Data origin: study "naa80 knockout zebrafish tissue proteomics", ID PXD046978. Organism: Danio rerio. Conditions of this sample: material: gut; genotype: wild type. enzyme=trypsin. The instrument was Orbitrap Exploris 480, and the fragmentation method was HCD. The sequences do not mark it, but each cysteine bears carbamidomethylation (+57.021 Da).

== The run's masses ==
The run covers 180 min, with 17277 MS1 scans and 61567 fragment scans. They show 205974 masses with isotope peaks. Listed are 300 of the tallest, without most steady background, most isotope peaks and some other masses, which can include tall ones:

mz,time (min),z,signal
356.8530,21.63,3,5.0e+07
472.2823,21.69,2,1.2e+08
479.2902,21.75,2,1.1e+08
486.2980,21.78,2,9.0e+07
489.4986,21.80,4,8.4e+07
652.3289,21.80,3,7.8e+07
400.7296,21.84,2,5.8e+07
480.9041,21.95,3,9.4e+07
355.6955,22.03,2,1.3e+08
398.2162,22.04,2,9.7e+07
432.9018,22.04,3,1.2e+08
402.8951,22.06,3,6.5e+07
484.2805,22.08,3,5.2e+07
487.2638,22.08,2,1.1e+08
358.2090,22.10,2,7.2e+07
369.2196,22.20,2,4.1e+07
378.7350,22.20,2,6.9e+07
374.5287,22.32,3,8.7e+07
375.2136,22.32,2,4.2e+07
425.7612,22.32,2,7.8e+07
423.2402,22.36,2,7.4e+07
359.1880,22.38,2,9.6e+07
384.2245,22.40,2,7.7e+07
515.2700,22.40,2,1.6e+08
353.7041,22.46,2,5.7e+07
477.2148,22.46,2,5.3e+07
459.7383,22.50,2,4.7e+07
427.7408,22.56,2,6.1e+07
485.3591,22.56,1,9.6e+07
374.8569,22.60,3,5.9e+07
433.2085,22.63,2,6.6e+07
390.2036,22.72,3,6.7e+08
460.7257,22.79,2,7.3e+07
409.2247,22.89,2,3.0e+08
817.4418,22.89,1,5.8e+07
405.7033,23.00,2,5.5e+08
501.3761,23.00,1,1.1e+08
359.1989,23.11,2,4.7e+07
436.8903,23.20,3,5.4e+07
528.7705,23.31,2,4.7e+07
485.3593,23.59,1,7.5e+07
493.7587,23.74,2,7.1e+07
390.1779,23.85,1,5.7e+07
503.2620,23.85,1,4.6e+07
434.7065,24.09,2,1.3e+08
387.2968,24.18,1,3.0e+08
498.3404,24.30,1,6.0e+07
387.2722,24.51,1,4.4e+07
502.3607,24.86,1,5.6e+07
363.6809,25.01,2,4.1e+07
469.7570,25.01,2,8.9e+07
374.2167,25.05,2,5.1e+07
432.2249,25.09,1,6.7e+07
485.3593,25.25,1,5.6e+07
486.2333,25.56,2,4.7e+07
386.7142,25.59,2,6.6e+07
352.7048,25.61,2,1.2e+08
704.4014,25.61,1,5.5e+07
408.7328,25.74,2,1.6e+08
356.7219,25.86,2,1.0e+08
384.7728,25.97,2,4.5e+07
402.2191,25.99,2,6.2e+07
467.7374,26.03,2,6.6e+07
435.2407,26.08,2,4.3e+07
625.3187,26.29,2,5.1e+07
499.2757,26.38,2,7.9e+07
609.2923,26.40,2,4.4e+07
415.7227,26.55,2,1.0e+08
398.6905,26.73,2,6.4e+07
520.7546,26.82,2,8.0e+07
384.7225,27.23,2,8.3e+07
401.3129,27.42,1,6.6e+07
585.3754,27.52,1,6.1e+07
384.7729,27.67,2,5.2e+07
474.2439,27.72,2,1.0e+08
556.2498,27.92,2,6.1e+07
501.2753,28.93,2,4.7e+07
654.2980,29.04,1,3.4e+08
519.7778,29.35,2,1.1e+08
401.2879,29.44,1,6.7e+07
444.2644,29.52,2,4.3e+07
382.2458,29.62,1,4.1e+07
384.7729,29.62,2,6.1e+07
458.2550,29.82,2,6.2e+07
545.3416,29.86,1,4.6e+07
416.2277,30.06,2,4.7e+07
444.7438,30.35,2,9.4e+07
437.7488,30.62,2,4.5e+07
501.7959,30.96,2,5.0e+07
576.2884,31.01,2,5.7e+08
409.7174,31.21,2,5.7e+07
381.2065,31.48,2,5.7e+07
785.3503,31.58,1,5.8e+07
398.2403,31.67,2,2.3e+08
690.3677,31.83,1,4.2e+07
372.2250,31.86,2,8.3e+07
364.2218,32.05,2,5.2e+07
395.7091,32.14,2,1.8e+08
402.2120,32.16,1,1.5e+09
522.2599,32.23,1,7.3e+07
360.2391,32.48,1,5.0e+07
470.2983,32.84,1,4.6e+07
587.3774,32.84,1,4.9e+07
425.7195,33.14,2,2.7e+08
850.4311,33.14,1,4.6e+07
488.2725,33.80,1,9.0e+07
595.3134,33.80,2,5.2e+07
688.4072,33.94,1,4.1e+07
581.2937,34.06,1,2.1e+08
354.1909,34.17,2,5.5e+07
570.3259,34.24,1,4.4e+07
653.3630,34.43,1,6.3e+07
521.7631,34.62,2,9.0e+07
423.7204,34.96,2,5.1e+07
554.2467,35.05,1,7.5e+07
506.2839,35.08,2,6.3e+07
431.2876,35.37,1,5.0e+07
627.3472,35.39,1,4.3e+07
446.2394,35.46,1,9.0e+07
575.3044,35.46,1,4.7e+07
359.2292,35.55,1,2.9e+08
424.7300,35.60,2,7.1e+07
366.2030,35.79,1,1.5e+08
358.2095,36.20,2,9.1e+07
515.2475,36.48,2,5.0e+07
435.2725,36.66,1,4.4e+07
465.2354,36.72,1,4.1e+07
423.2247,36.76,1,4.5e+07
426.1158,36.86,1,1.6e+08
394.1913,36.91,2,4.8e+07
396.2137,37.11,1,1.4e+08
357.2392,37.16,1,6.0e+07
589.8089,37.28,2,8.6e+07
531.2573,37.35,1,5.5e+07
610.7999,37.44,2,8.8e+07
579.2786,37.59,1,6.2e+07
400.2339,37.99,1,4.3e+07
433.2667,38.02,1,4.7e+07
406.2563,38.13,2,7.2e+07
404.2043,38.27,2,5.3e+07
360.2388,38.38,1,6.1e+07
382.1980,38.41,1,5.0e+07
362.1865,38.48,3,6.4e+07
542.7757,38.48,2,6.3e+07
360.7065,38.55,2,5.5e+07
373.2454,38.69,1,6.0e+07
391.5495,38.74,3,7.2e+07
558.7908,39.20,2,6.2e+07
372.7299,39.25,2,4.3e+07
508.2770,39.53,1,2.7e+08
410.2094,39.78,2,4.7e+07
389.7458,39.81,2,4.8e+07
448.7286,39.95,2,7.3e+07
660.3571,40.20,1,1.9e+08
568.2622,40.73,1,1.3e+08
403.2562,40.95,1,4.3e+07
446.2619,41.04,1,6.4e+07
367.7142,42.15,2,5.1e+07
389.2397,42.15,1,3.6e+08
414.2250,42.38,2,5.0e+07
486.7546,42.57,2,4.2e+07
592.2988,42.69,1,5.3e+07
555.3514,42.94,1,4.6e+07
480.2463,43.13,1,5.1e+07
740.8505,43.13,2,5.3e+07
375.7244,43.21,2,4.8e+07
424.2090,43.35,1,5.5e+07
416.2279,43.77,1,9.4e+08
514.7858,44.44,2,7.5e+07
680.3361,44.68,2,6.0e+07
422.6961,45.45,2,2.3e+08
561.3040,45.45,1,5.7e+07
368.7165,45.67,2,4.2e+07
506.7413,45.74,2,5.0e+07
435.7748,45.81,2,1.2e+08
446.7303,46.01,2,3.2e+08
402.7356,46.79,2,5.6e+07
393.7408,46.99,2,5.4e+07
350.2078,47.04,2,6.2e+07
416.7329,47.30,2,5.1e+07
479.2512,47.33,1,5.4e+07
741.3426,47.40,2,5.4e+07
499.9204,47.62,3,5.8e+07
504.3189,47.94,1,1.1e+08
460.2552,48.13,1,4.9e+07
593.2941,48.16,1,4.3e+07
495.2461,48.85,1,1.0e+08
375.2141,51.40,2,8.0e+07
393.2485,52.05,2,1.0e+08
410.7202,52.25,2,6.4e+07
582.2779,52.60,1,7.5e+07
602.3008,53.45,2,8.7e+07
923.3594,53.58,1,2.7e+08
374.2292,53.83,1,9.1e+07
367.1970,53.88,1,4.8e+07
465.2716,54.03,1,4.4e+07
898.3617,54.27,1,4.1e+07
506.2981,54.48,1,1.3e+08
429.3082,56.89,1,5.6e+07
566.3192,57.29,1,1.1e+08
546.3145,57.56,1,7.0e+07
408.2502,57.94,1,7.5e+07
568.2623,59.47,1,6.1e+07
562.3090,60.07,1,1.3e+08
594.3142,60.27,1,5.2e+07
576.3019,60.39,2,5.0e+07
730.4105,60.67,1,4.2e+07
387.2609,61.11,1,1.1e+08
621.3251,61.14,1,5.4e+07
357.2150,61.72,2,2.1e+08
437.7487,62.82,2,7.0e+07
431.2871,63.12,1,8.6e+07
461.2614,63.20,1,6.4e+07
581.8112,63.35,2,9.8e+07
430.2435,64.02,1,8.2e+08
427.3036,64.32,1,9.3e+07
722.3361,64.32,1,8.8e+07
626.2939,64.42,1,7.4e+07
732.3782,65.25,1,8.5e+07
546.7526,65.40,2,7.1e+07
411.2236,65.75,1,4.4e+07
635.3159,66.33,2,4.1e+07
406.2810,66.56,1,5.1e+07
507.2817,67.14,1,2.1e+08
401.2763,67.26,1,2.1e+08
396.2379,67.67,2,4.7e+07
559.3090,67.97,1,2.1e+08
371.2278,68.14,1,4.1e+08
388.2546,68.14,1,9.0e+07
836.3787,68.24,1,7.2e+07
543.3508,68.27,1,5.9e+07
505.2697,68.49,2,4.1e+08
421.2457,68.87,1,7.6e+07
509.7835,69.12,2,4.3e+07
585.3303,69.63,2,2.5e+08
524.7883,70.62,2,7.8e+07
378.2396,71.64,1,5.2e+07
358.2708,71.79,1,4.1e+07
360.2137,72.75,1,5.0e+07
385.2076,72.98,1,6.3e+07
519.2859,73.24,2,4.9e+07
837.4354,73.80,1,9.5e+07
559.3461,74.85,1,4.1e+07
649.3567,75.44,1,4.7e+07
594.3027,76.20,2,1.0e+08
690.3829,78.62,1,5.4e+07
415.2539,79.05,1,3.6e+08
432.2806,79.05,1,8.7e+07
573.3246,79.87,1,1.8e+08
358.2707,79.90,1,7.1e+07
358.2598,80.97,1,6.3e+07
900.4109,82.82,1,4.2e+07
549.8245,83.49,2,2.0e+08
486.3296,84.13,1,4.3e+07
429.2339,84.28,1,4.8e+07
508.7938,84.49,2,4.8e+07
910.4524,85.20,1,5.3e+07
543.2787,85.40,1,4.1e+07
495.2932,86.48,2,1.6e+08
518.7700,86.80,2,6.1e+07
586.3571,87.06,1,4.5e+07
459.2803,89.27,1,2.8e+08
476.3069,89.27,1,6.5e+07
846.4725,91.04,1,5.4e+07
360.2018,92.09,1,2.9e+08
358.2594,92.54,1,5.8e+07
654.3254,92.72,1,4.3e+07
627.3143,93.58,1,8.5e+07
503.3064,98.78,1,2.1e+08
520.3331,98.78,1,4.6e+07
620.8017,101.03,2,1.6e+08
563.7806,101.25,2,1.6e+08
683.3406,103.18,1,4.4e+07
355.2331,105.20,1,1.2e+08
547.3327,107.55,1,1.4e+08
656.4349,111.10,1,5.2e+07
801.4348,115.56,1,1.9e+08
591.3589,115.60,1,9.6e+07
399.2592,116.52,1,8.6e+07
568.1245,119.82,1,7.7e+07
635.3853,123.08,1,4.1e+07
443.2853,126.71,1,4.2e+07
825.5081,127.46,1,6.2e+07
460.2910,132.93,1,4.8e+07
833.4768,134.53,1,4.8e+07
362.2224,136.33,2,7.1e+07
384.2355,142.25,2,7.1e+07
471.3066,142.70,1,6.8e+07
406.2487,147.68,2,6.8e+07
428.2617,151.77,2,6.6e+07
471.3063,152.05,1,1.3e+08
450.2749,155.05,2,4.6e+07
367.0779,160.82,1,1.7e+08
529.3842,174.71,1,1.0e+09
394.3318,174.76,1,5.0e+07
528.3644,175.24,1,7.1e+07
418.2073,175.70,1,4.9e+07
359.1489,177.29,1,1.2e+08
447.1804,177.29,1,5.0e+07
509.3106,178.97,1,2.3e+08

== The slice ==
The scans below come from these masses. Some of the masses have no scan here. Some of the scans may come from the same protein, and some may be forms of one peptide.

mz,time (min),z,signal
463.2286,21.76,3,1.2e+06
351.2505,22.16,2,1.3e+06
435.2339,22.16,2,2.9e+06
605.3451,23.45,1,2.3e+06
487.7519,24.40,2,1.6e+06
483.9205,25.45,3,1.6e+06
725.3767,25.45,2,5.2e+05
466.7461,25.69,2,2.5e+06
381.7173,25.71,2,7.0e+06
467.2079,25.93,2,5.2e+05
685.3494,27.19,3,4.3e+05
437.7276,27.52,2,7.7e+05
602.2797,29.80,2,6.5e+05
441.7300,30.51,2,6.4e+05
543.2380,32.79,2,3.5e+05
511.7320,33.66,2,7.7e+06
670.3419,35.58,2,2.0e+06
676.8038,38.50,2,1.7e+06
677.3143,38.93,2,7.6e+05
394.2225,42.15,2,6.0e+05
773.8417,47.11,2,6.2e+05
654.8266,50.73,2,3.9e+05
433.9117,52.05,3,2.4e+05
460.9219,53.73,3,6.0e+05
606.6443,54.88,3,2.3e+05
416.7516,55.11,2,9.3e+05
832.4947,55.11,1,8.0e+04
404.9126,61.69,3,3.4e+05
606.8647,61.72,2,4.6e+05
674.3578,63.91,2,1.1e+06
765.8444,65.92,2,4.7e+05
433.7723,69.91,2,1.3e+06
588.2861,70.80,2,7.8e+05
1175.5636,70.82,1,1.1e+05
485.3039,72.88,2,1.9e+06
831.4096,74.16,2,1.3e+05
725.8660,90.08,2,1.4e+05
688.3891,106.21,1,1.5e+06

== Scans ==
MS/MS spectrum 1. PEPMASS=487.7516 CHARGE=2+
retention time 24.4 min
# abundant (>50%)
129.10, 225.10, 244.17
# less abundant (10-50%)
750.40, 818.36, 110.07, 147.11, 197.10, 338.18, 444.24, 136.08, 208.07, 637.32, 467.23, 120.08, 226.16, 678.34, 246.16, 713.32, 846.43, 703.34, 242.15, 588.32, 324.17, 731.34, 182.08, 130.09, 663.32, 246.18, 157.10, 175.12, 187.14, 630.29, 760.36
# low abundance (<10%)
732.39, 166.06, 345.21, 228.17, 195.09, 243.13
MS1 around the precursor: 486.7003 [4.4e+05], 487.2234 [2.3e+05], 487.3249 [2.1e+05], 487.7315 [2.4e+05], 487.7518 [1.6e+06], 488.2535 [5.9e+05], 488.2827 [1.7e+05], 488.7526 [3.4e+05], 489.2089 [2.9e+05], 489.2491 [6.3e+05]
Call: SHLEYTPK - 0.99
From: MHC class II antigen (mhc2dab, Q8MGW8)
Labelled peaks: 110.07 (Imm-H) | 129.10 (y1-H2O) | 130.09 (y1-NH3) | 136.08 (Imm-Y) | 147.11 (y1) | 197.10 (a2) | 225.10 (b2) | 226.16 (y2-H2O) | 243.13 (LE internal) | 244.17 (y2) | 338.18 (b3) | 345.21 (y3) | 444.24 (y7^2+) | 467.23 (b4) | 630.29 (b5) | 637.32 (y5) | 703.34 (a6) | 713.32 (b6-H2O) | 731.34 (b6) | 732.39 (y6-H2O) | 750.40 (y6)

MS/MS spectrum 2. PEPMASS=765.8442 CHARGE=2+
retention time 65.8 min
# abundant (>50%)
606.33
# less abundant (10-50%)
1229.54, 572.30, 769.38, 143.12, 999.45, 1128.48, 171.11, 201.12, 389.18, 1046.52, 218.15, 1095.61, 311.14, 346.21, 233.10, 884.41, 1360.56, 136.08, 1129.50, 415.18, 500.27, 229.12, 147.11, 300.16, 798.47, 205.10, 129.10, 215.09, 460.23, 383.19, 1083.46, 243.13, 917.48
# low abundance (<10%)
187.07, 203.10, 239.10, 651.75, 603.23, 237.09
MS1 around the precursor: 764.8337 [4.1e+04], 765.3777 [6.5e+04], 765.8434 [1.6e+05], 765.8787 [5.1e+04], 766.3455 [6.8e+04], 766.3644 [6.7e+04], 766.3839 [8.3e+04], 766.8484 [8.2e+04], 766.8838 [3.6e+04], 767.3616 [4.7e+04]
Call: GLMTEDDYPYQAK - 0.99
From: Pro-cathepsin H (ctsh, Q6NWF2)
Labelled peaks: 129.10 (y1-H2O) | 136.08 (Imm-Y) | 143.12 (a2) | 147.11 (y1) | 171.11 (b2) | 201.12 (y2-NH3) | 205.10 (MT-CO internal) | 215.09 (MT-H2O internal) | 218.15 (y2) | 233.10 (MT internal) | 346.21 (y3) | 389.18 (PYQ internal) | 606.33 (y5) | 769.38 (y6) | 884.41 (y7) | 999.45 (y8) | 1128.48 (y9) | 1229.54 (y10) | 1360.56 (y11)

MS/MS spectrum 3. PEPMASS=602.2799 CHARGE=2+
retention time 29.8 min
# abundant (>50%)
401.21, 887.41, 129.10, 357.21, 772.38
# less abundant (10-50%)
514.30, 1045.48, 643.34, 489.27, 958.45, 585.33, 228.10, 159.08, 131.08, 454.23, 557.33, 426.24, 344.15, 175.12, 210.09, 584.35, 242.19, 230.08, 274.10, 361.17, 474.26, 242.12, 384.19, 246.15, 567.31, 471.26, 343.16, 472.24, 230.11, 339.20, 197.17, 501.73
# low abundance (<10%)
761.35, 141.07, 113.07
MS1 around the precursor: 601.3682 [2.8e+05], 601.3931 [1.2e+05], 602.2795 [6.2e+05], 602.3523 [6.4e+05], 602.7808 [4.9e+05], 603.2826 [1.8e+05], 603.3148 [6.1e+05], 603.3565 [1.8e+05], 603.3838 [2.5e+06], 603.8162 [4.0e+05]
Call: GTSADEEIPER - 0.99
From: Somatostatin (sst2, Q9DDE4)
Labelled peaks: 131.08 (a2) | 141.07 (b2-H2O) | 159.08 (b2) | 175.12 (y1) | 228.10 (b3-H2O) | 274.10 (SAD internal) | 384.19 (y3-NH3) | 401.21 (y3) | 514.30 (y4) | 643.34 (y5) | 772.38 (y6) | 887.41 (y7) | 958.45 (y8) | 1045.48 (y9)

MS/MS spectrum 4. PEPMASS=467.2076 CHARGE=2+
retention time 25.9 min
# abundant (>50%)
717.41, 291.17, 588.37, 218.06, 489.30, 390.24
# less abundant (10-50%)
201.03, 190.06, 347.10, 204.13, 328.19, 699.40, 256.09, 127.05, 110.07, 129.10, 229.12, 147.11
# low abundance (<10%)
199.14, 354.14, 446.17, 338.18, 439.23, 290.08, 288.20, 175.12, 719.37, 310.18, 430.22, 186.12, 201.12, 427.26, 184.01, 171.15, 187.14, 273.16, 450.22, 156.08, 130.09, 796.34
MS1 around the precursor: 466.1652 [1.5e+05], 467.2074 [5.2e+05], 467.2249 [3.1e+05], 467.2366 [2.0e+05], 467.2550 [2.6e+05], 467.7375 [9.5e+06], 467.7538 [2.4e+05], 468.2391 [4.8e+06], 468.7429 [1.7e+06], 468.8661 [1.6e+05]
Call: HDDYDLR - 0.45; else something else - 0.55
From: DnaJ homolog subfamily C member 13 isoform X3 (LOC101887092, A0AC58IT53), if the peptide is right
Labelled peaks: 110.07 (Imm-H) | 175.12 (y1) | 288.20 (y2) | 796.34 (y6)

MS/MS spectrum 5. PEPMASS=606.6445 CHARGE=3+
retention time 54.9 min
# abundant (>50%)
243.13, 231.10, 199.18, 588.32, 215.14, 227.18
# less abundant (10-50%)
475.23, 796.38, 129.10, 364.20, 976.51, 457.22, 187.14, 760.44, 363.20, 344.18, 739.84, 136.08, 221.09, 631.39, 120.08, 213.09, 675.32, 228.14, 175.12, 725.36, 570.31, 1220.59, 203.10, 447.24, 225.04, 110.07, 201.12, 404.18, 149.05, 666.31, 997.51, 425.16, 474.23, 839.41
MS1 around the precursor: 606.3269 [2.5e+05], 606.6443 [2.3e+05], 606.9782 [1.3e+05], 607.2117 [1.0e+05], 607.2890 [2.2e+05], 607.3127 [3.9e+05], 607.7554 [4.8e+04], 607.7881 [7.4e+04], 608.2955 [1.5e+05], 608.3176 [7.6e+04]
Call: LLLEEDESEESGAIKR - 0.99
From: DnaJ homolog subfamily C member 13 isoform X3 (LOC101887092, A0AC58IT53)
Labelled peaks: 175.12 (y1) | 199.18 (a2) | 227.18 (b2) | 631.39 (y6) | 666.31 (y12-H2O^2+) | 675.32 (y12^2+) | 739.84 (y13^2+) | 760.44 (y7) | 796.38 (y14^2+) | 976.51 (y9) | 1220.59 (y11)

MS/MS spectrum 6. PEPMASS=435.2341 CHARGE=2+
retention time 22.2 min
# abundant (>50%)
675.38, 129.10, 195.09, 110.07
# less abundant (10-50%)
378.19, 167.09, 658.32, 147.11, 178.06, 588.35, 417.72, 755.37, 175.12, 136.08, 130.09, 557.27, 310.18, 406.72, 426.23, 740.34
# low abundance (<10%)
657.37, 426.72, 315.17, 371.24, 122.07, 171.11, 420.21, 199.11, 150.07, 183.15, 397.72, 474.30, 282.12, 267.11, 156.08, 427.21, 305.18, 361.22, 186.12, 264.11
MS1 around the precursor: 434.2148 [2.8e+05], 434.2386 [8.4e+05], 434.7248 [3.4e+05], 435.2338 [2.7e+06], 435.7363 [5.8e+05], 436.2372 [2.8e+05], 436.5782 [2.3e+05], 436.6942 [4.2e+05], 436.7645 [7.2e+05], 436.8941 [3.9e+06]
Call: GHSNLVSR - 0.99
From: WD repeat domain 1 (wdr1, Q7ZVQ3)
Labelled peaks: 110.07 (Imm-H) | 167.09 (a2) | 175.12 (y1) | 195.09 (b2) | 264.11 (b3-H2O) | 282.12 (b3) | 315.17 (SNL internal) | 361.22 (y3) | 397.72 (y7-H2O^2+) | 406.72 (y7^2+) | 426.23 (precursor-H2O^2+) | 426.72 (precursor-NH3^2+) | 474.30 (y4) | 588.35 (y5) | 657.37 (y6-H2O) | 675.38 (y6)

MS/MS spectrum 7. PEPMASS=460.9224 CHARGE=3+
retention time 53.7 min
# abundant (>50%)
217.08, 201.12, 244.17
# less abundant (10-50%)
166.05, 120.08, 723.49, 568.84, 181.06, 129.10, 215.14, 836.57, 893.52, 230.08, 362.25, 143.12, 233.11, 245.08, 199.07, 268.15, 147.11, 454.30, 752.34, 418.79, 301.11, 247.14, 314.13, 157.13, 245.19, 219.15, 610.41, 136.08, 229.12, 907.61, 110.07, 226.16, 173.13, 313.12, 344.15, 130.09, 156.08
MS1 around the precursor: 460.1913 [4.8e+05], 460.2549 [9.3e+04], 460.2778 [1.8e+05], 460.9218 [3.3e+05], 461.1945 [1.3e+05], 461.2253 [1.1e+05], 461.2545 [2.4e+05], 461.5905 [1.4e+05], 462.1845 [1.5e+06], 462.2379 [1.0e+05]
Call: DEDNAIIRPLPK - 0.99
From: DnaJ homolog subfamily C member 13 isoform X3 (LOC101887092, A0AC58IT53)
Labelled peaks: 129.10 (y1-H2O) | 130.09 (y1-NH3) | 147.11 (y1) | 217.08 (a2) | 226.16 (y2-H2O) | 244.17 (y2) | 245.08 (b2) | 301.11 (DNA internal) | 362.25 (y6^2+) | 418.79 (y7^2+) | 454.30 (y4) | 568.84 (y10^2+) | 610.41 (y5) | 723.49 (y6) | 836.57 (y7) | 907.61 (y8)

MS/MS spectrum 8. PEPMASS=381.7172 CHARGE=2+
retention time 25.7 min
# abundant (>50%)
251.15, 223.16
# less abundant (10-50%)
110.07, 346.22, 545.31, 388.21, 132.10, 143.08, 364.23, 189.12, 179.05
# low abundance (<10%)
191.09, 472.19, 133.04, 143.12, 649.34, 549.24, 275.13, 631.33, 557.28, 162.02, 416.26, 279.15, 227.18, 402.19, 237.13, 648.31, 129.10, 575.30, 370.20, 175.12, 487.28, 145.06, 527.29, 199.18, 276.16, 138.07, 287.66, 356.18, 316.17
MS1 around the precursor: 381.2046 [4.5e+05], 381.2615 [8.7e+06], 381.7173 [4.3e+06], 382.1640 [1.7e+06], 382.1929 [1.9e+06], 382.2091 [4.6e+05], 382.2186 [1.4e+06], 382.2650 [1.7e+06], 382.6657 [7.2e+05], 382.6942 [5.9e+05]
Call: LHHVSGL - 0.98
From: WD repeat domain 1 (wdr1, Q7ZVQ3)
Labelled peaks: 110.07 (Imm-H) | 132.10 (y1) | 145.06 (SG internal) | 189.12 (y2) | 223.16 (a2) | 237.13 (HV internal) | 251.15 (b2) | 275.13 (HH internal) | 276.16 (y3) | 287.66 (b5^2+) | 316.17 (b6^2+) | 370.20 (b3-H2O) | 388.21 (b3) | 487.28 (b4) | 631.33 (b6) | 649.34 (y6)

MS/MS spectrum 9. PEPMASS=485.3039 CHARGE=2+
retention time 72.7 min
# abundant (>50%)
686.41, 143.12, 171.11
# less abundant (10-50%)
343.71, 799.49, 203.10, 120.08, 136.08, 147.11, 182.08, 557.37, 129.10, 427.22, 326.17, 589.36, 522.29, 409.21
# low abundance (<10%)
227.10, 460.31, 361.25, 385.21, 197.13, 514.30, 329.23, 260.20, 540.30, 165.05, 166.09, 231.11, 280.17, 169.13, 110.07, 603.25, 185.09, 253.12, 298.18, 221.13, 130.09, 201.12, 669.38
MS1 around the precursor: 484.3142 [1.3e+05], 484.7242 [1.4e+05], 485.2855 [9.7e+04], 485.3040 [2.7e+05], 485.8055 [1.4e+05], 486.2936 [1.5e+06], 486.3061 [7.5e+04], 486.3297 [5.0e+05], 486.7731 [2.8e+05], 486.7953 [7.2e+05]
Call: AVLPEVTIK - 0.99
From: MHC class II antigen (mhc2dab, Q8MGW8)
Labelled peaks: 129.10 (y1-H2O) | 130.09 (y1-NH3) | 143.12 (a2) | 147.11 (y1) | 171.11 (b2) | 201.12 (VT internal) | 227.10 (PE internal) | 260.20 (y2) | 326.17 (PEV internal) | 343.71 (y6^2+) | 361.25 (y3) | 427.22 (PEVT internal) | 460.31 (y4) | 540.30 (PEVTI internal) | 589.36 (y5) | 686.41 (y6) | 799.49 (y7)

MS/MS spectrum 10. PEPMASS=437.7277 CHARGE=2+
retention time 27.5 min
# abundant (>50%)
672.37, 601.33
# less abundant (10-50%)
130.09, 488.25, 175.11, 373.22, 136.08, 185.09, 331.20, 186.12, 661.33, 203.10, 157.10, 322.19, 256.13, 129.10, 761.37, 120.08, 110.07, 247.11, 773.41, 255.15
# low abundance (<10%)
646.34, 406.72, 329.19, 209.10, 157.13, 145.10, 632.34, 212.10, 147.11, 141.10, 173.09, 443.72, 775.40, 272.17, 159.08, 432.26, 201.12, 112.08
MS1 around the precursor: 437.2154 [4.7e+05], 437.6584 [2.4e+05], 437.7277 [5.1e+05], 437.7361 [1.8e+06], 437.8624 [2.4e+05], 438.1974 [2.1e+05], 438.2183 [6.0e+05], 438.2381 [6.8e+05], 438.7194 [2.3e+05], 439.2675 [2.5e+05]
Call: unidentified

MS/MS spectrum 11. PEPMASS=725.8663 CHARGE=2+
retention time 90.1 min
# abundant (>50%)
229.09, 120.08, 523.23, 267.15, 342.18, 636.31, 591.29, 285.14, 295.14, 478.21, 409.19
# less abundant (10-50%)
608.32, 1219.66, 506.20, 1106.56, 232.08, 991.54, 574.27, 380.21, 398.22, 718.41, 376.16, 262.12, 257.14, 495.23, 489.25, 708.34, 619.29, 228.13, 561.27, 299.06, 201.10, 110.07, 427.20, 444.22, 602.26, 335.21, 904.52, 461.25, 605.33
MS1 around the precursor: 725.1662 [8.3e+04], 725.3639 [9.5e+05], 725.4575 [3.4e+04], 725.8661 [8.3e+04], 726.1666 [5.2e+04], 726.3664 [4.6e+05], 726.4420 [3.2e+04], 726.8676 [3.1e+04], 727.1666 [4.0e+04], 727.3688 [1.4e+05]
Call: ACLDSSVITESLR - 0.90
From: Uncharacterized protein isoform X1 (si:ch211-201h21.5, A0AC58JRL6)
Labelled peaks: 232.08 (b2) | 605.33 (y5) | 718.41 (y6) | 904.52 (y8) | 991.54 (y9) | 1106.56 (y10) | 1219.66 (y11)

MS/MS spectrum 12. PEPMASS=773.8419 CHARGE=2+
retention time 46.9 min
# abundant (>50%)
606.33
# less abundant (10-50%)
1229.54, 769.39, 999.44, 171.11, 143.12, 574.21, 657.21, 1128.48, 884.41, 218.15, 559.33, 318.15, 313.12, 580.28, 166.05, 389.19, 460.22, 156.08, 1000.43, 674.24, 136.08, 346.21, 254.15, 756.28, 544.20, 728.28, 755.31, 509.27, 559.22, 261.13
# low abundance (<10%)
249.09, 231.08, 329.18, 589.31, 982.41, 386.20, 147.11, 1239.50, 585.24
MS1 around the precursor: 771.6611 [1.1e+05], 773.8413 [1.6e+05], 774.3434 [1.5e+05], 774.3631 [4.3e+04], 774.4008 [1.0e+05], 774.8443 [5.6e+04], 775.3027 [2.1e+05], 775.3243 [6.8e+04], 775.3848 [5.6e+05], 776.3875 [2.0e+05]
Relative to scan 2, this peptide measures about 16.00 Da heavier. Recurring here: that scan's y2, y3, y5, y6, y7, y8, y9 and y10.
Call: GLM[+15.9949]TEDDYPYQAK - 0.99
From: Pro-cathepsin H (ctsh, Q6NWF2)
Labelled peaks: 136.08 (Imm-Y) | 143.12 (a2) | 147.11 (y1) | 171.11 (b2) | 218.15 (y2) | 231.08 (M[+15.9949]T-H2O internal) | 249.09 (M[+15.9949]T internal) | 254.15 (b3-CH4SO) | 261.13 (LM[+15.9949] internal) | 318.15 (b3) | 329.18 (y3-NH3) | 346.21 (y3) | 389.19 (PYQ internal) | 460.22 (PYQA internal) | 509.27 (y4) | 606.33 (y5) | 769.39 (y6) | 884.41 (y7) | 982.41 (y8-NH3) | 999.44 (y8) | 1128.48 (y9) | 1229.54 (y10)

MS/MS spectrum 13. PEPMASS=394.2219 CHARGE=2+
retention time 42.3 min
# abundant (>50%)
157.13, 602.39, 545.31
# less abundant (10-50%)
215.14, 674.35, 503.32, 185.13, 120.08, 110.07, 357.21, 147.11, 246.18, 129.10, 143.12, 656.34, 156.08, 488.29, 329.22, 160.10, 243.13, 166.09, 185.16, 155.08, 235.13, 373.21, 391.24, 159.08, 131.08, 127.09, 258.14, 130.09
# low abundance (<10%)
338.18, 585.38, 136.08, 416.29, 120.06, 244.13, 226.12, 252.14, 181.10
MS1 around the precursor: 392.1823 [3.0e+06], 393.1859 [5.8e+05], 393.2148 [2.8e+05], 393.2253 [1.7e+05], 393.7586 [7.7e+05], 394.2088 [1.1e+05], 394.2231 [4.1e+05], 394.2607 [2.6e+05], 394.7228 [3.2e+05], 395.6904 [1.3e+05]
Call: LEGPPFK - 0.99
From: WD repeat domain 1 (wdr1, Q7ZVQ3)
Labelled peaks: 120.08 (Imm-F) | 129.10 (y1-H2O) | 130.09 (y1-NH3) | 147.11 (y1) | 215.14 (a2) | 243.13 (b2) | 252.14 (GPP internal) | 391.24 (y3) | 488.29 (y4) | 545.31 (y5) | 656.34 (y6-H2O) | 674.35 (y6)

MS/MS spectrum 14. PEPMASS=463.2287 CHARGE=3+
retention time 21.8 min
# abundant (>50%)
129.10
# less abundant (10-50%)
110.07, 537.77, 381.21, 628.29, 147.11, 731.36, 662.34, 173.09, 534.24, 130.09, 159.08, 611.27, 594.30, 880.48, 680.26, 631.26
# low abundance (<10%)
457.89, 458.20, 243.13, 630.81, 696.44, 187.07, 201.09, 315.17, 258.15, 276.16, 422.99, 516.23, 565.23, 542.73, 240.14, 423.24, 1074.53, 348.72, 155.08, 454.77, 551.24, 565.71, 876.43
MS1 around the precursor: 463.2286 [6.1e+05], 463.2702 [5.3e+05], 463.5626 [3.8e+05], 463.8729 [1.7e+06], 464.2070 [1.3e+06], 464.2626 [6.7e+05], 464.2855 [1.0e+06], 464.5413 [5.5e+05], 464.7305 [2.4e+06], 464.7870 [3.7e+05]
Call: AEGEAAKPEGEATK - 0.60; else something else - 0.40
From: MARCKS-related protein 1-B (marcksl1b, Q6NWH2), if the peptide is right
Labelled peaks: 129.10 (y1-H2O) | 130.09 (y1-NH3) | 147.11 (y1) | 173.09 (a2) | 201.09 (b2) | 594.30 (y12^2+) | 731.36 (y7)

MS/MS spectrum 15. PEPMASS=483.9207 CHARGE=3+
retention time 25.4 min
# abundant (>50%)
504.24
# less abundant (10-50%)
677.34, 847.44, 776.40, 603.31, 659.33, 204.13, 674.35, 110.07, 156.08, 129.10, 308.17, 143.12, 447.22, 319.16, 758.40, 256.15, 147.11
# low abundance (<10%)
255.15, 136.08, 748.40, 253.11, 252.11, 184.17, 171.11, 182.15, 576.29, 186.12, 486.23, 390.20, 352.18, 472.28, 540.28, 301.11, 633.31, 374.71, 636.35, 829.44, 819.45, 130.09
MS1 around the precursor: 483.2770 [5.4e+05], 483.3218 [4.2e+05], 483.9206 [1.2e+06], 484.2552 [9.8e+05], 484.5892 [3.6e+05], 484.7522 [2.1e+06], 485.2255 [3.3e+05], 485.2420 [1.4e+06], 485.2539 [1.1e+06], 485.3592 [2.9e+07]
Call: AVHPGGGTVAVGGADGK - 0.99
From: WD repeat domain 1 (wdr1, Q7ZVQ3)
Labelled peaks: 110.07 (Imm-H) | 129.10 (y1-H2O) | 130.09 (y1-NH3) | 143.12 (a2) | 147.11 (y1) | 171.11 (b2) | 186.12 (y2-H2O) | 204.13 (y2) | 301.11 (GGAD internal) | 308.17 (b3) | 319.16 (y3) | 390.20 (y4) | 447.22 (y5) | 486.23 (y6-H2O) | 504.24 (y6) | 576.29 (b7) | 603.31 (y7) | 659.33 (b8-H2O) | 674.35 (y8) | 677.34 (b8) | 758.40 (b9-H2O) | 776.40 (b9) | 819.45 (a10) | 829.44 (b10-H2O) | 847.44 (b10)

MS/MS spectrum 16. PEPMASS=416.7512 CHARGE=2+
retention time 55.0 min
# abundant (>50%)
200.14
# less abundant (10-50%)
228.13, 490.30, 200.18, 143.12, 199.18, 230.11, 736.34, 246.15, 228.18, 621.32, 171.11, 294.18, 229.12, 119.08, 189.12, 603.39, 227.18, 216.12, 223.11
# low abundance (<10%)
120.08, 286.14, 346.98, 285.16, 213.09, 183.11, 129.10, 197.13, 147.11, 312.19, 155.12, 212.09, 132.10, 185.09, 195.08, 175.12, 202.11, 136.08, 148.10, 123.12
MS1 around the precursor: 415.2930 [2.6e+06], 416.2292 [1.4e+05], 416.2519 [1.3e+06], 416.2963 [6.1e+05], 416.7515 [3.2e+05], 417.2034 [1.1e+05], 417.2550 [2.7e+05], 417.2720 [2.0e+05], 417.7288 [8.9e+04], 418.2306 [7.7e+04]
Call: TQIPVFK - 0.95
From: Uncharacterized protein isoform X1 (si:ch211-201h21.5, A0AC58JRL6)
Labelled peaks: 120.08 (Imm-F) | 129.10 (y1-H2O) | 147.11 (y1) | 213.09 (b2-NH3) | 230.11 (b2) | 294.18 (y2) | 490.30 (y4) | 603.39 (y5)

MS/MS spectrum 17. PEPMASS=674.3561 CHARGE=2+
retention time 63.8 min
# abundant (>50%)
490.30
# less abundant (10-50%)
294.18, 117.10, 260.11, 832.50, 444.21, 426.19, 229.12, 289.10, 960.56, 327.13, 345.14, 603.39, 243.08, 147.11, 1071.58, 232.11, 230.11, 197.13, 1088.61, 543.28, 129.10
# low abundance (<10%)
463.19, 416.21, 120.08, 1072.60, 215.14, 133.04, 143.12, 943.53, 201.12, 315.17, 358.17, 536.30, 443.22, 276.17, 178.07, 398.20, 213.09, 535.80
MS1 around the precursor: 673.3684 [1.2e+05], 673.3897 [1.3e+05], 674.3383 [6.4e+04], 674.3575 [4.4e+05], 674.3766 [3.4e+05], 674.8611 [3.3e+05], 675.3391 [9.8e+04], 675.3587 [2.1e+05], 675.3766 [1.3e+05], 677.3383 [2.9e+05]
Compared with scan 16, the neutral mass is about 515.21 Da heavier. Shared peaks include that scan's y1, y2, y4 and y5.
Call: VCQQTQIPVFK - 0.90
From: Uncharacterized protein isoform X1 (si:ch211-201h21.5, A0AC58JRL6)
Labelled peaks: 120.08 (Imm-F) | 129.10 (y1-H2O) | 133.04 (Imm-C(cam)) | 147.11 (y1) | 197.13 (PV internal) | 230.11 (QT internal) | 232.11 (a2) | 260.11 (b2) | 276.17 (y2-H2O) | 289.10 (CQ internal) | 294.18 (y2) | 358.17 (QQT internal) | 490.30 (y4) | 535.80 (y9-H2O^2+) | 536.30 (y9-H2O^2+ isotope) | 603.39 (y5) | 832.50 (y7) | 943.53 (y8-NH3) | 960.56 (y8) | 1071.58 (y9-NH3) | 1088.61 (y9)

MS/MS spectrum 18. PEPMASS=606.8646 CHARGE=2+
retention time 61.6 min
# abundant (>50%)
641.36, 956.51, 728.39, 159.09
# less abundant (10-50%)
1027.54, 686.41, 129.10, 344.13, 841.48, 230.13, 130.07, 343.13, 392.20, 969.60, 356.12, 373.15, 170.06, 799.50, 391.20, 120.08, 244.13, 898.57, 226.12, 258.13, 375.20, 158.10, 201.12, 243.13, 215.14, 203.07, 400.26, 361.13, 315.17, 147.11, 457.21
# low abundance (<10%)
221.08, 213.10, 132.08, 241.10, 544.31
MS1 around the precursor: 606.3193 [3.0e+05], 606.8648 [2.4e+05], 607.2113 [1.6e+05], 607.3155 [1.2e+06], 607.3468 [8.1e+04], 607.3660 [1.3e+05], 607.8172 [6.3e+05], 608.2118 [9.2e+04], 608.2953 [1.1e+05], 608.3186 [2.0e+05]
Against scan 9, this peptide measures about 243.12 Da heavier. Shared peaks include that scan's y1, y6 and y7.
Call: DKAVLPEVTIK - 0.99
From: MHC class II antigen (mhc2dab, Q8MGW8)
Labelled peaks: 129.10 (y1-H2O) | 147.11 (y1) | 226.12 (b2-H2O) | 244.13 (b2) | 315.17 (b3) | 400.26 (y7^2+) | 686.41 (y6) | 799.50 (y7) | 898.57 (y8) | 969.60 (y9)

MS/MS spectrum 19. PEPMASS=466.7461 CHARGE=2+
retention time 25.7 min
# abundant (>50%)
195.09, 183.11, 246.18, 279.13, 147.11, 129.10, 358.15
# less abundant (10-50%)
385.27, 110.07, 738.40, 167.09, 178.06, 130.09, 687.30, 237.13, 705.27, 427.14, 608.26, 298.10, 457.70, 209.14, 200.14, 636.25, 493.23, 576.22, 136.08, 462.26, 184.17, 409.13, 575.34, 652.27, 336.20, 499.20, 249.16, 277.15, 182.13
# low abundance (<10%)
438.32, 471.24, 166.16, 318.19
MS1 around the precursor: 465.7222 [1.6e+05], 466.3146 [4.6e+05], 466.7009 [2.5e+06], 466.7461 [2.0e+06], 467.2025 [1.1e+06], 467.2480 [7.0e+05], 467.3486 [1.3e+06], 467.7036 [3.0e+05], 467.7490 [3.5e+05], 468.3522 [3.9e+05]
Call: GHYITDVK - 0.99
From: Pro-cathepsin H (ctsh, Q6NWF2)
Labelled peaks: 110.07 (Imm-H) | 129.10 (y1-H2O) | 130.09 (y1-NH3) | 136.08 (Imm-Y) | 147.11 (y1) | 167.09 (a2) | 195.09 (b2) | 246.18 (y2) | 249.16 (YI-CO internal) | 277.15 (YI internal) | 358.15 (b3) | 462.26 (y4) | 493.23 (YITD internal) | 575.34 (y5) | 738.40 (y6)

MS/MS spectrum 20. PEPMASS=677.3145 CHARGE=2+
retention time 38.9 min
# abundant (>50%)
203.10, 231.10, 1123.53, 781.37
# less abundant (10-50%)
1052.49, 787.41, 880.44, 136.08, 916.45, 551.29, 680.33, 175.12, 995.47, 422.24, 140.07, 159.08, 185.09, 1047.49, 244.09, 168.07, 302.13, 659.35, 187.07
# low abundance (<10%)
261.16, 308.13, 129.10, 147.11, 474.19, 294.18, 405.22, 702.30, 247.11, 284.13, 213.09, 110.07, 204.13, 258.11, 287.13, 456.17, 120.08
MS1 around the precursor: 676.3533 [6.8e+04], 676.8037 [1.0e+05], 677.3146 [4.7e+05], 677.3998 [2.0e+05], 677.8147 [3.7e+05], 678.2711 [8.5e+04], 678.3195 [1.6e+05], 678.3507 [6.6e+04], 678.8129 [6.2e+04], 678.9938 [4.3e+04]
Call: TEAGDVTEEQFK - 0.99
From: Glucosamine 6-phosphate N-acetyltransferase (gnpnat1, Q4VBJ4)
Labelled peaks: 120.08 (Imm-F) | 129.10 (y1-H2O) | 147.11 (y1) | 203.10 (a2) | 213.09 (b2-H2O) | 231.10 (b2) | 244.09 (AGD internal) | 258.11 (EQ internal) | 284.13 (b3-H2O) | 294.18 (y2) | 302.13 (b3) | 405.22 (y3-NH3) | 422.24 (y3) | 456.17 (b5-H2O) | 474.19 (b5) | 551.29 (y4) | 680.33 (y5) | 781.37 (y6) | 880.44 (y7) | 995.47 (y8) | 1052.49 (y9) | 1123.53 (y10)

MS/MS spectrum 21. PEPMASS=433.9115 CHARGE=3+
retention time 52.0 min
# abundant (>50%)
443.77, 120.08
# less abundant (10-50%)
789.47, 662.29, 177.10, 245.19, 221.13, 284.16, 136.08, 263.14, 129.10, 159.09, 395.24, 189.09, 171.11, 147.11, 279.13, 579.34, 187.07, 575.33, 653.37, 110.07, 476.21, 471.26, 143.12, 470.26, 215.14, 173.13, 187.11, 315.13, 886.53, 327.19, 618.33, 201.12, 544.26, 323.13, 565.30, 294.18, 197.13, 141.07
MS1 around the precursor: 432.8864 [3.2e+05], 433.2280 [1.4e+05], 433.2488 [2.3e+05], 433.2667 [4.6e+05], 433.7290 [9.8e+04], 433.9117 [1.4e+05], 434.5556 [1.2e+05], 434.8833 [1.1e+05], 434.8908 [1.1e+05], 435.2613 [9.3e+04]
Call: ADQVPPLGHLPR - 0.80; else something else - 0.20
From: DnaJ homolog subfamily C member 13 isoform X3 (LOC101887092, A0AC58IT53), if the peptide is right
Labelled peaks: 110.07 (Imm-H) | 187.07 (b2) | 294.18 (VPP internal) | 315.13 (b3) | 395.24 (y7^2+) | 443.77 (y8^2+) | 579.34 (y5) | 789.47 (y7) | 886.53 (y8)

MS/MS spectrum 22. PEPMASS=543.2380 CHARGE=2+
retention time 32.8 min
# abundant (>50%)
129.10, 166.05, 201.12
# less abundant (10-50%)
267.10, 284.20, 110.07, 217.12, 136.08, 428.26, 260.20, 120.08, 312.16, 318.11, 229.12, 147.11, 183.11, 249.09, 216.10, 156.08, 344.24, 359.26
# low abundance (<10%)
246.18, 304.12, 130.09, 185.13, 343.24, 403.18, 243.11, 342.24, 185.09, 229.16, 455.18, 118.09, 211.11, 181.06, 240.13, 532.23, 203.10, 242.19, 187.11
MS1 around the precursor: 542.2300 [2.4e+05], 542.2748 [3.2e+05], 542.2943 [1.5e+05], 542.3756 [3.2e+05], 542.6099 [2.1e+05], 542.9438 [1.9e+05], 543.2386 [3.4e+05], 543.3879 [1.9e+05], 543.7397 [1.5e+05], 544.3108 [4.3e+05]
Call: EVTSDVTSTM[+15.9949] - 0.99
From: MHC class II antigen (mhc2dab, Q8MGW8)
Labelled peaks: 166.05 (y1) | 201.12 (a2) | 203.10 (y2-CH4SO) | 211.11 (b2-H2O) | 229.12 (b2) | 249.09 (y2-H2O) | 267.10 (y2) | 304.12 (TSD internal) | 312.16 (b3-H2O) | 403.18 (VTSD internal) | 455.18 (y4) | 532.23 (b5)

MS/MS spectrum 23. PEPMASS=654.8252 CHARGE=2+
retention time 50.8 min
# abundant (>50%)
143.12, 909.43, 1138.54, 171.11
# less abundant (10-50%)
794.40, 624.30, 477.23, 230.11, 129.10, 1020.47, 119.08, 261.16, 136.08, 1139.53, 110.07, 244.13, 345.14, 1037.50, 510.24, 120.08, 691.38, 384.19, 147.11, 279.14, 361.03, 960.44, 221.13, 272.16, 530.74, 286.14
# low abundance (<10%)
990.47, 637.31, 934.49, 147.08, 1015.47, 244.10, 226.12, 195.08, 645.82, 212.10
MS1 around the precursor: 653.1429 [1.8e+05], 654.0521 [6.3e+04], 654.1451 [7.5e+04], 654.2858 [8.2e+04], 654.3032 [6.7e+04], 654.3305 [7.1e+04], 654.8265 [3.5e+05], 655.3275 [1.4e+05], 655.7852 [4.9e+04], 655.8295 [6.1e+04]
Call: AVTQDGLFSENK - 0.99
From: DnaJ homolog subfamily C member 13 isoform X3 (LOC101887092, A0AC58IT53)
Labelled peaks: 120.08 (Imm-F) | 129.10 (y1-H2O) | 143.12 (a2) | 147.11 (y1) | 171.11 (b2) | 212.10 (TQ-H2O internal) | 230.11 (TQ internal) | 244.10 (QD internal) | 244.13 (y2-NH3) | 261.16 (y2) | 272.16 (b3) | 286.14 (DGL internal) | 345.14 (TQD internal) | 477.23 (y4) | 510.24 (y9-H2O^2+) | 624.30 (y5) | 645.82 (precursor-H2O^2+) | 794.40 (y7) | 909.43 (y8) | 1020.47 (y9-NH3) | 1037.50 (y9) | 1138.54 (y10)

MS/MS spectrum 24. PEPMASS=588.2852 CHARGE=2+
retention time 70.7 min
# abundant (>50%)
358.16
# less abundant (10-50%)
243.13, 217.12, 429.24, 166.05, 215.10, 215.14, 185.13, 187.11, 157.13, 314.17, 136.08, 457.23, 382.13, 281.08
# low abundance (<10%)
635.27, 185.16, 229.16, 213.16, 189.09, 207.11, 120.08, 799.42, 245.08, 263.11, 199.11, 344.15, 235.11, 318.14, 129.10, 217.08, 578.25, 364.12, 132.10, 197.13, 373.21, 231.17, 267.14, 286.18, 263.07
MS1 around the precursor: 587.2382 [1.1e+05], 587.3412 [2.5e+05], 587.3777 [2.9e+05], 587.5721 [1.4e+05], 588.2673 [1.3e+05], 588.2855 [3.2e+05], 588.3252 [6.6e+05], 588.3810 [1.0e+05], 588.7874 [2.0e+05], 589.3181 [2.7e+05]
Call: ALEVQGPVTDM[+15.9949] - 0.99
From: WD repeat domain 1 (wdr1, Q7ZVQ3)
Labelled peaks: 157.13 (a2) | 166.05 (y1) | 185.13 (b2) | 217.08 (y2-CH4SO) | 263.07 (y2-H2O) | 281.08 (y2) | 286.18 (a3) | 314.17 (b3) | 364.12 (y3-H2O) | 382.13 (y3) | 578.25 (y5) | 635.27 (y6)

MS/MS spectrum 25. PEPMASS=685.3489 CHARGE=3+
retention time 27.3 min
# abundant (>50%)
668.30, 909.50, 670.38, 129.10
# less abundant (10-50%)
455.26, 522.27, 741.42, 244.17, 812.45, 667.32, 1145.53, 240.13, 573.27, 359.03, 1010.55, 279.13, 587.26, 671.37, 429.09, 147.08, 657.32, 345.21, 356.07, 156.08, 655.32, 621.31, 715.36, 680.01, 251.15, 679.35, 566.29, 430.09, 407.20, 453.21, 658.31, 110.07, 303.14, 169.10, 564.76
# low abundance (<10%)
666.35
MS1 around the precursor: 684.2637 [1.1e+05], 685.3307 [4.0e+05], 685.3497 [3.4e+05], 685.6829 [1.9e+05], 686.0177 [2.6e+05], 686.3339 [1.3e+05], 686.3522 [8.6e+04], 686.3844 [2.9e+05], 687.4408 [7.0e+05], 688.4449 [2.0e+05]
Call: KEEEAKAEETPAAPVETPK - 0.99
From: MARCKS-related protein 1-B (marcksl1b, Q6NWH2)
Labelled peaks: 129.10 (y1-H2O) | 169.10 (PA internal) | 240.13 (b2-H2O) | 244.17 (y2) | 345.21 (y3) | 455.26 (y9^2+) | 564.76 (b10-NH3^2+) | 573.27 (b10^2+) | 587.26 (b5) | 657.32 (b12^2+) | 670.38 (y6) | 679.35 (precursor-H2O^3+) | 715.36 (b6) | 741.42 (y7) | 812.45 (y8) | 909.50 (y9) | 1010.55 (y10) | 1145.53 (b10)

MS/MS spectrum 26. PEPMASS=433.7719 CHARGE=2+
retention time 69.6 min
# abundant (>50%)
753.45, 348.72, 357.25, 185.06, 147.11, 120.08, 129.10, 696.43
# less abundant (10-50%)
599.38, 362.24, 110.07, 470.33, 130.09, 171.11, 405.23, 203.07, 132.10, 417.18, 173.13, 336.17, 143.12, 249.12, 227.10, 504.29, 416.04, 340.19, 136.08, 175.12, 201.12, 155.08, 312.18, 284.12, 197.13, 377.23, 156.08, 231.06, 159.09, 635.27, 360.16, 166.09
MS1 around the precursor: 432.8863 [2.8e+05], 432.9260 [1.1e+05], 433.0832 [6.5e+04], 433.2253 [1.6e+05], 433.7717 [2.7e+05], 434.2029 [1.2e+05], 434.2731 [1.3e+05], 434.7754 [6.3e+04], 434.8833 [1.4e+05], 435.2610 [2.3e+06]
Call: LGPELPLK - 0.99
From: Uncharacterized protein isoform X1 (si:ch211-201h21.5, A0AC58JRL6)
Labelled peaks: 129.10 (y1-H2O) | 130.09 (y1-NH3) | 143.12 (a2) | 147.11 (y1) | 155.08 (GP internal) | 171.11 (b2) | 227.10 (PE internal) | 284.12 (GPE internal) | 340.19 (PEL internal) | 348.72 (y6^2+) | 357.25 (y3) | 377.23 (y7^2+) | 470.33 (y4) | 599.38 (y5) | 696.43 (y6) | 753.45 (y7)

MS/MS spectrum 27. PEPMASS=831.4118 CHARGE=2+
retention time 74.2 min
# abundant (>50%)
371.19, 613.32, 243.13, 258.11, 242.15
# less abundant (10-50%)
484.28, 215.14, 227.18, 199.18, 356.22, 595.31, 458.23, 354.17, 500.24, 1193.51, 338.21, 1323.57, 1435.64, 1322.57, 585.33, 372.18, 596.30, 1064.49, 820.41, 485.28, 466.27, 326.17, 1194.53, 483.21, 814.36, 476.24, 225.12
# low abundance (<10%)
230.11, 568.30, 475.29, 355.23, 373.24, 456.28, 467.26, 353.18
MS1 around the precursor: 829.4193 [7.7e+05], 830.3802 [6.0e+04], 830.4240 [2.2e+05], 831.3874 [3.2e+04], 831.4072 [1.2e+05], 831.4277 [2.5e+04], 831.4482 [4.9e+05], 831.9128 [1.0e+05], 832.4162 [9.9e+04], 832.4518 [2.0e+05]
Compared with scan 5, the neutral mass is about 156.10 Da lighter. Recurring here: that scan's b2. Shifted by that mass: that scan's y6 to 475.29 (y5 here), y9 to 820.41 (y8 here), y11 to 1064.49 (y10 here).
Call: LLLEEDESEESGAIK - 0.90
From: DnaJ homolog subfamily C member 13 isoform X3 (LOC101887092, A0AC58IT53)
Labelled peaks: 199.18 (a2) | 227.18 (b2) | 475.29 (y5) | 820.41 (y8) | 1064.49 (y10) | 1193.51 (y11) | 1322.57 (y12) | 1323.57 (y12 isotope) | 1435.64 (y13)

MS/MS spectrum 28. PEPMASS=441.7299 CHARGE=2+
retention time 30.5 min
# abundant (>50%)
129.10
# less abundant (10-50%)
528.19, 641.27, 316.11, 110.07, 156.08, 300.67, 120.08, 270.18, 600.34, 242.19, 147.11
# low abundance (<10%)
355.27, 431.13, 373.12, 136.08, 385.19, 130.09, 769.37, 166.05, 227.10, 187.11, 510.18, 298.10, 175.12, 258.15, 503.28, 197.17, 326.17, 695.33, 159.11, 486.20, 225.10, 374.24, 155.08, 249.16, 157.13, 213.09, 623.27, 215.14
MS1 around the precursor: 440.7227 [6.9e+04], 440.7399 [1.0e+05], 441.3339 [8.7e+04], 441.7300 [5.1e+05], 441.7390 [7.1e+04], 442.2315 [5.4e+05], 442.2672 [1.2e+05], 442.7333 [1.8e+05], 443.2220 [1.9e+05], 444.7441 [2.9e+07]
Call: IKLPDCH - 0.99
From: WD repeat domain 1 (wdr1, Q7ZVQ3)
Labelled peaks: 110.07 (Imm-H) | 156.08 (y1) | 213.09 (PD internal) | 242.19 (b2) | 298.10 (y2-H2O) | 316.11 (y2) | 326.17 (LPD internal) | 355.27 (b3) | 373.12 (PDC internal) | 385.19 (y6^2+) | 431.13 (y3) | 486.20 (LPDC internal) | 510.18 (y4-H2O) | 528.19 (y4) | 623.27 (y5-H2O) | 641.27 (y5) | 769.37 (y6)

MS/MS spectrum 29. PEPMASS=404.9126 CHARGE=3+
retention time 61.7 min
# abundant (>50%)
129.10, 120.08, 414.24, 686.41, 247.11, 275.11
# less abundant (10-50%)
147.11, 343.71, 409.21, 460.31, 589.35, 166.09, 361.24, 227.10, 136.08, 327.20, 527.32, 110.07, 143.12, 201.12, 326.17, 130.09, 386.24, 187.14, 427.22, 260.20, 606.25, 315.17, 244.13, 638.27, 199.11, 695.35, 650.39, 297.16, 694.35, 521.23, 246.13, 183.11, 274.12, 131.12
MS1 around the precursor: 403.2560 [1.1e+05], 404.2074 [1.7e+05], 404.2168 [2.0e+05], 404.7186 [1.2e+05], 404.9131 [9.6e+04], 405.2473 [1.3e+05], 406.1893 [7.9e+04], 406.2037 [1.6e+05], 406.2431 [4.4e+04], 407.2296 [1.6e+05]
Same neutral mass as scan 18, in a different charge state and at about the same time. Recurring here: that scan's b2, b3, y1 and y6.
Call: DKAVLPEVTIK - 0.99
From: MHC class II antigen (mhc2dab, Q8MGW8)
Labelled peaks: 129.10 (y1-H2O) | 130.09 (y1-NH3) | 147.11 (y1) | 199.11 (b4-NH3^2+) | 227.10 (b2-NH3) | 244.13 (b2) | 260.20 (y2) | 297.16 (b3-H2O) | 315.17 (b3) | 326.17 (PEV internal) | 343.71 (y6^2+) | 361.24 (y3) | 386.24 (a4) | 414.24 (b4) | 427.22 (PEVT internal) | 460.31 (y4) | 527.32 (b5) | 589.35 (y5) | 686.41 (y6)

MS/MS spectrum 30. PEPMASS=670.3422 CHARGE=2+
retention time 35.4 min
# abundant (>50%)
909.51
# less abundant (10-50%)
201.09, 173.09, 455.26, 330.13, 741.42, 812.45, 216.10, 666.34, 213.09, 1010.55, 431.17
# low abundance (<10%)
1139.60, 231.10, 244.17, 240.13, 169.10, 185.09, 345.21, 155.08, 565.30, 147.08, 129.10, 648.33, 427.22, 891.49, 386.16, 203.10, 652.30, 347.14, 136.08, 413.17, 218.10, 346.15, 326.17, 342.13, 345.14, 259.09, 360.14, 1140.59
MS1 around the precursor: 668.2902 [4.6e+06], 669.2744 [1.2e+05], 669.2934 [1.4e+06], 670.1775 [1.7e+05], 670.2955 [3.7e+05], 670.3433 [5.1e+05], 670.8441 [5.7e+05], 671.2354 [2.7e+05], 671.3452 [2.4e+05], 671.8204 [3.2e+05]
Against scan 25, this peptide measures about 714.36 Da lighter. The peaks in common include scan 25's y2, y3, y7, y8, y9, y9^2+ and y10. Shifted by that mass: that scan's b10 to 431.17 (b4 here).
Call: AEETPAAPVETPK - 0.99
From: MARCKS-related protein 1-B (marcksl1b, Q6NWH2)
Labelled peaks: 129.10 (y1-H2O) | 169.10 (PA internal) | 173.09 (a2) | 201.09 (b2) | 203.10 (ET-CO internal) | 213.09 (ET-H2O internal) | 231.10 (ET internal) | 240.13 (PAA internal) | 244.17 (y2) | 259.09 (EE internal) | 326.17 (PVE internal) | 330.13 (b3) | 342.13 (EET-H2O internal) | 345.21 (y3) | 360.14 (EET internal) | 413.17 (b4-H2O) | 431.17 (b4) | 455.26 (y9^2+) | 565.30 (PAAPVE internal) | 652.30 (b7-H2O) | 741.42 (y7) | 812.45 (y8) | 891.49 (y9-H2O) | 909.51 (y9) | 1010.55 (y10) | 1139.60 (y11)

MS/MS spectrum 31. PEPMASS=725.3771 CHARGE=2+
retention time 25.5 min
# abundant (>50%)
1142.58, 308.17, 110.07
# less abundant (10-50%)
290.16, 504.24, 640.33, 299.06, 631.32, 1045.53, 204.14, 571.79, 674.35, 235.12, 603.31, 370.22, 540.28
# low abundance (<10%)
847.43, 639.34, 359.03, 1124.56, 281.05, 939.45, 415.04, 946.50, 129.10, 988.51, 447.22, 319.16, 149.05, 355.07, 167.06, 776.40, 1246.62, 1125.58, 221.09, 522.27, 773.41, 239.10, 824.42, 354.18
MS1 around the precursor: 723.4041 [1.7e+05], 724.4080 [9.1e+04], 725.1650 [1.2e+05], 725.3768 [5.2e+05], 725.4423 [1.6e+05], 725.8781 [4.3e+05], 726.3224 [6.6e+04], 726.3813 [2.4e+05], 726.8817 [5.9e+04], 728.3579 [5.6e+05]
Same neutral mass as scan 15, in a different charge state and at about the same time. The peaks in common include that scan's b9, b10, y2, y3, y5, y6, y7 and y8.
Call: AVHPGGGTVAVGGADGK - 0.99
From: WD repeat domain 1 (wdr1, Q7ZVQ3)
Labelled peaks: 110.07 (Imm-H) | 129.10 (y1-H2O) | 204.14 (y2) | 235.12 (HP internal) | 290.16 (b3-H2O) | 308.17 (b3) | 319.16 (y3) | 447.22 (y5) | 504.24 (y6) | 571.79 (y14^2+) | 603.31 (y7) | 631.32 (y15-H2O^2+) | 640.33 (y15^2+) | 674.35 (y8) | 773.41 (y9) | 776.40 (b9) | 847.43 (b10) | 946.50 (b11) | 988.51 (y12) | 1045.53 (y13) | 1124.56 (y14-H2O) | 1142.58 (y14) | 1246.62 (b15)

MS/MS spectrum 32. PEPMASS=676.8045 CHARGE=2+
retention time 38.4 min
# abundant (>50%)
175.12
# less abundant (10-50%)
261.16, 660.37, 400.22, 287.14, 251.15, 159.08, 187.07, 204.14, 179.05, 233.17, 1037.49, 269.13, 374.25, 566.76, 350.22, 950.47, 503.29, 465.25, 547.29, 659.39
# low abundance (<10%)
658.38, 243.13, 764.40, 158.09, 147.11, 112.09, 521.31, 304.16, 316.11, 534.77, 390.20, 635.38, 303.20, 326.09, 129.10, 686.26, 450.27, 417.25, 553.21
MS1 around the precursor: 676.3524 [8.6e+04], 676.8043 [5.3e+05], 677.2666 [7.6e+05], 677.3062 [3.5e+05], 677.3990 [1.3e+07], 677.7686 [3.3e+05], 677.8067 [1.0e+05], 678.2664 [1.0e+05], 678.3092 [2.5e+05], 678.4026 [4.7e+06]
Call: DAESGENEAFVGK - 0.99
From: WD repeat domain 1 (wdr1, Q7ZVQ3)
Labelled peaks: 129.10 (y1-H2O) | 147.11 (y1) | 159.08 (a2) | 187.07 (b2) | 204.14 (y2) | 303.20 (y3) | 316.11 (b3) | 450.27 (y4) | 521.31 (y5) | 764.40 (y7) | 950.47 (y9) | 1037.49 (y10)

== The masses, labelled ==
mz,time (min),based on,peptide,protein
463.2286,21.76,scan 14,AEGEAAKPEGEATK (uncertain),"marcksl1b, if the peptide is right"
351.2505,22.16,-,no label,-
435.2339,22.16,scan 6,GHSNLVSR,wdr1
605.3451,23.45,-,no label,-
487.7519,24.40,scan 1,SHLEYTPK,mhc2dab
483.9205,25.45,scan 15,AVHPGGGTVAVGGADGK,wdr1
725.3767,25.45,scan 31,AVHPGGGTVAVGGADGK,wdr1
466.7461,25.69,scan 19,GHYITDVK,ctsh
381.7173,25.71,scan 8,LHHVSGL,wdr1
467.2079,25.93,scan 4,HDDYDLR (only a guess),"DnaJ homolog subfamily C member 13 isoform X3 (A0AC58IT53), if the peptide is right"
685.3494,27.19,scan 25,KEEEAKAEETPAAPVETPK,marcksl1b
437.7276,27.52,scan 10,no label,-
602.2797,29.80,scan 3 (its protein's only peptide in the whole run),GTSADEEIPER,sst2 (rests on one peptide)
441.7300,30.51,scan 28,IKLPDCH,wdr1
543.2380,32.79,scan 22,EVTSDVTSTM[+15.9949],mhc2dab
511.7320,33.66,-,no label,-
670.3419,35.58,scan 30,AEETPAAPVETPK,marcksl1b
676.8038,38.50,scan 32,DAESGENEAFVGK,wdr1
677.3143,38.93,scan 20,TEAGDVTEEQFK,gnpnat1
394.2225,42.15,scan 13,LEGPPFK,wdr1
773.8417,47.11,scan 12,GLM[+15.9949]TEDDYPYQAK,ctsh
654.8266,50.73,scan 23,AVTQDGLFSENK,DnaJ homolog subfamily C member 13 isoform X3 (A0AC58IT53)
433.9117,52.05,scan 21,ADQVPPLGHLPR (uncertain),"DnaJ homolog subfamily C member 13 isoform X3 (A0AC58IT53), if the peptide is right"
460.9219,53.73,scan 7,DEDNAIIRPLPK,DnaJ homolog subfamily C member 13 isoform X3 (A0AC58IT53)
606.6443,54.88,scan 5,LLLEEDESEESGAIKR,DnaJ homolog subfamily C member 13 isoform X3 (A0AC58IT53)
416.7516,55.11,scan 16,TQIPVFK,si:ch211-201h21.5
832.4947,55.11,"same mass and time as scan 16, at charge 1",TQIPVFK,si:ch211-201h21.5
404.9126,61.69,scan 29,DKAVLPEVTIK,mhc2dab
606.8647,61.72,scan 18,DKAVLPEVTIK,mhc2dab
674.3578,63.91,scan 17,VCQQTQIPVFK,si:ch211-201h21.5
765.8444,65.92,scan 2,GLMTEDDYPYQAK,ctsh
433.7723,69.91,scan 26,LGPELPLK,si:ch211-201h21.5
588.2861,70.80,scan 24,ALEVQGPVTDM[+15.9949],wdr1
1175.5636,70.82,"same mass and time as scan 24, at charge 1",ALEVQGPVTDM[+15.9949],wdr1
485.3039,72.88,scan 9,AVLPEVTIK,mhc2dab
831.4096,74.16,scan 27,LLLEEDESEESGAIK,DnaJ homolog subfamily C member 13 isoform X3 (A0AC58IT53)
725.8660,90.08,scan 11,ACLDSSVITESLR,si:ch211-201h21.5
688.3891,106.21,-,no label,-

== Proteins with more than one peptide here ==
- Scans 1, 9, 18, 22 and 29: 4 peptides of MHC class II antigen (mhc2dab, Q8MGW8). These scans cover residues 109-119, 154-163 and 176-183 of its 250 residues.
- Scans 2, 12 and 19: 2 peptides of Pro-cathepsin H (ctsh, Q6NWF2). These scans cover residues 121-128 and 193-205 of its 330 residues.
- Scans 5, 7, 23 and 27: 4 peptides of DnaJ homolog subfamily C member 13 isoform X3 (LOC101887092, A0AC58IT53). These scans cover residues 403-414, 853-868 and 1081-1092 of its 2295 residues. Scans 4 and 21 may belong here too.
- Scans 6, 8, 13, 15, 24, 28, 31 and 32: 7 peptides of WD repeat domain 1 (wdr1, Q7ZVQ3). These scans cover residues 174-180, 350-370, 452-468, 485-495, 568-574 and 576-582 of its 606 residues.
- Scans 11, 16, 17 and 26: 4 peptides of Uncharacterized protein isoform X1 (si:ch211-201h21.5, A0AC58JRL6). These scans cover residues 56-66, 73-80 and 259-271 of its 323 residues.
- Scans 25 and 30: 2 peptides of MARCKS-related protein 1-B (marcksl1b, Q6NWH2). These scans cover residues 146-164 of its 207 residues. Scan 14 may belong here too.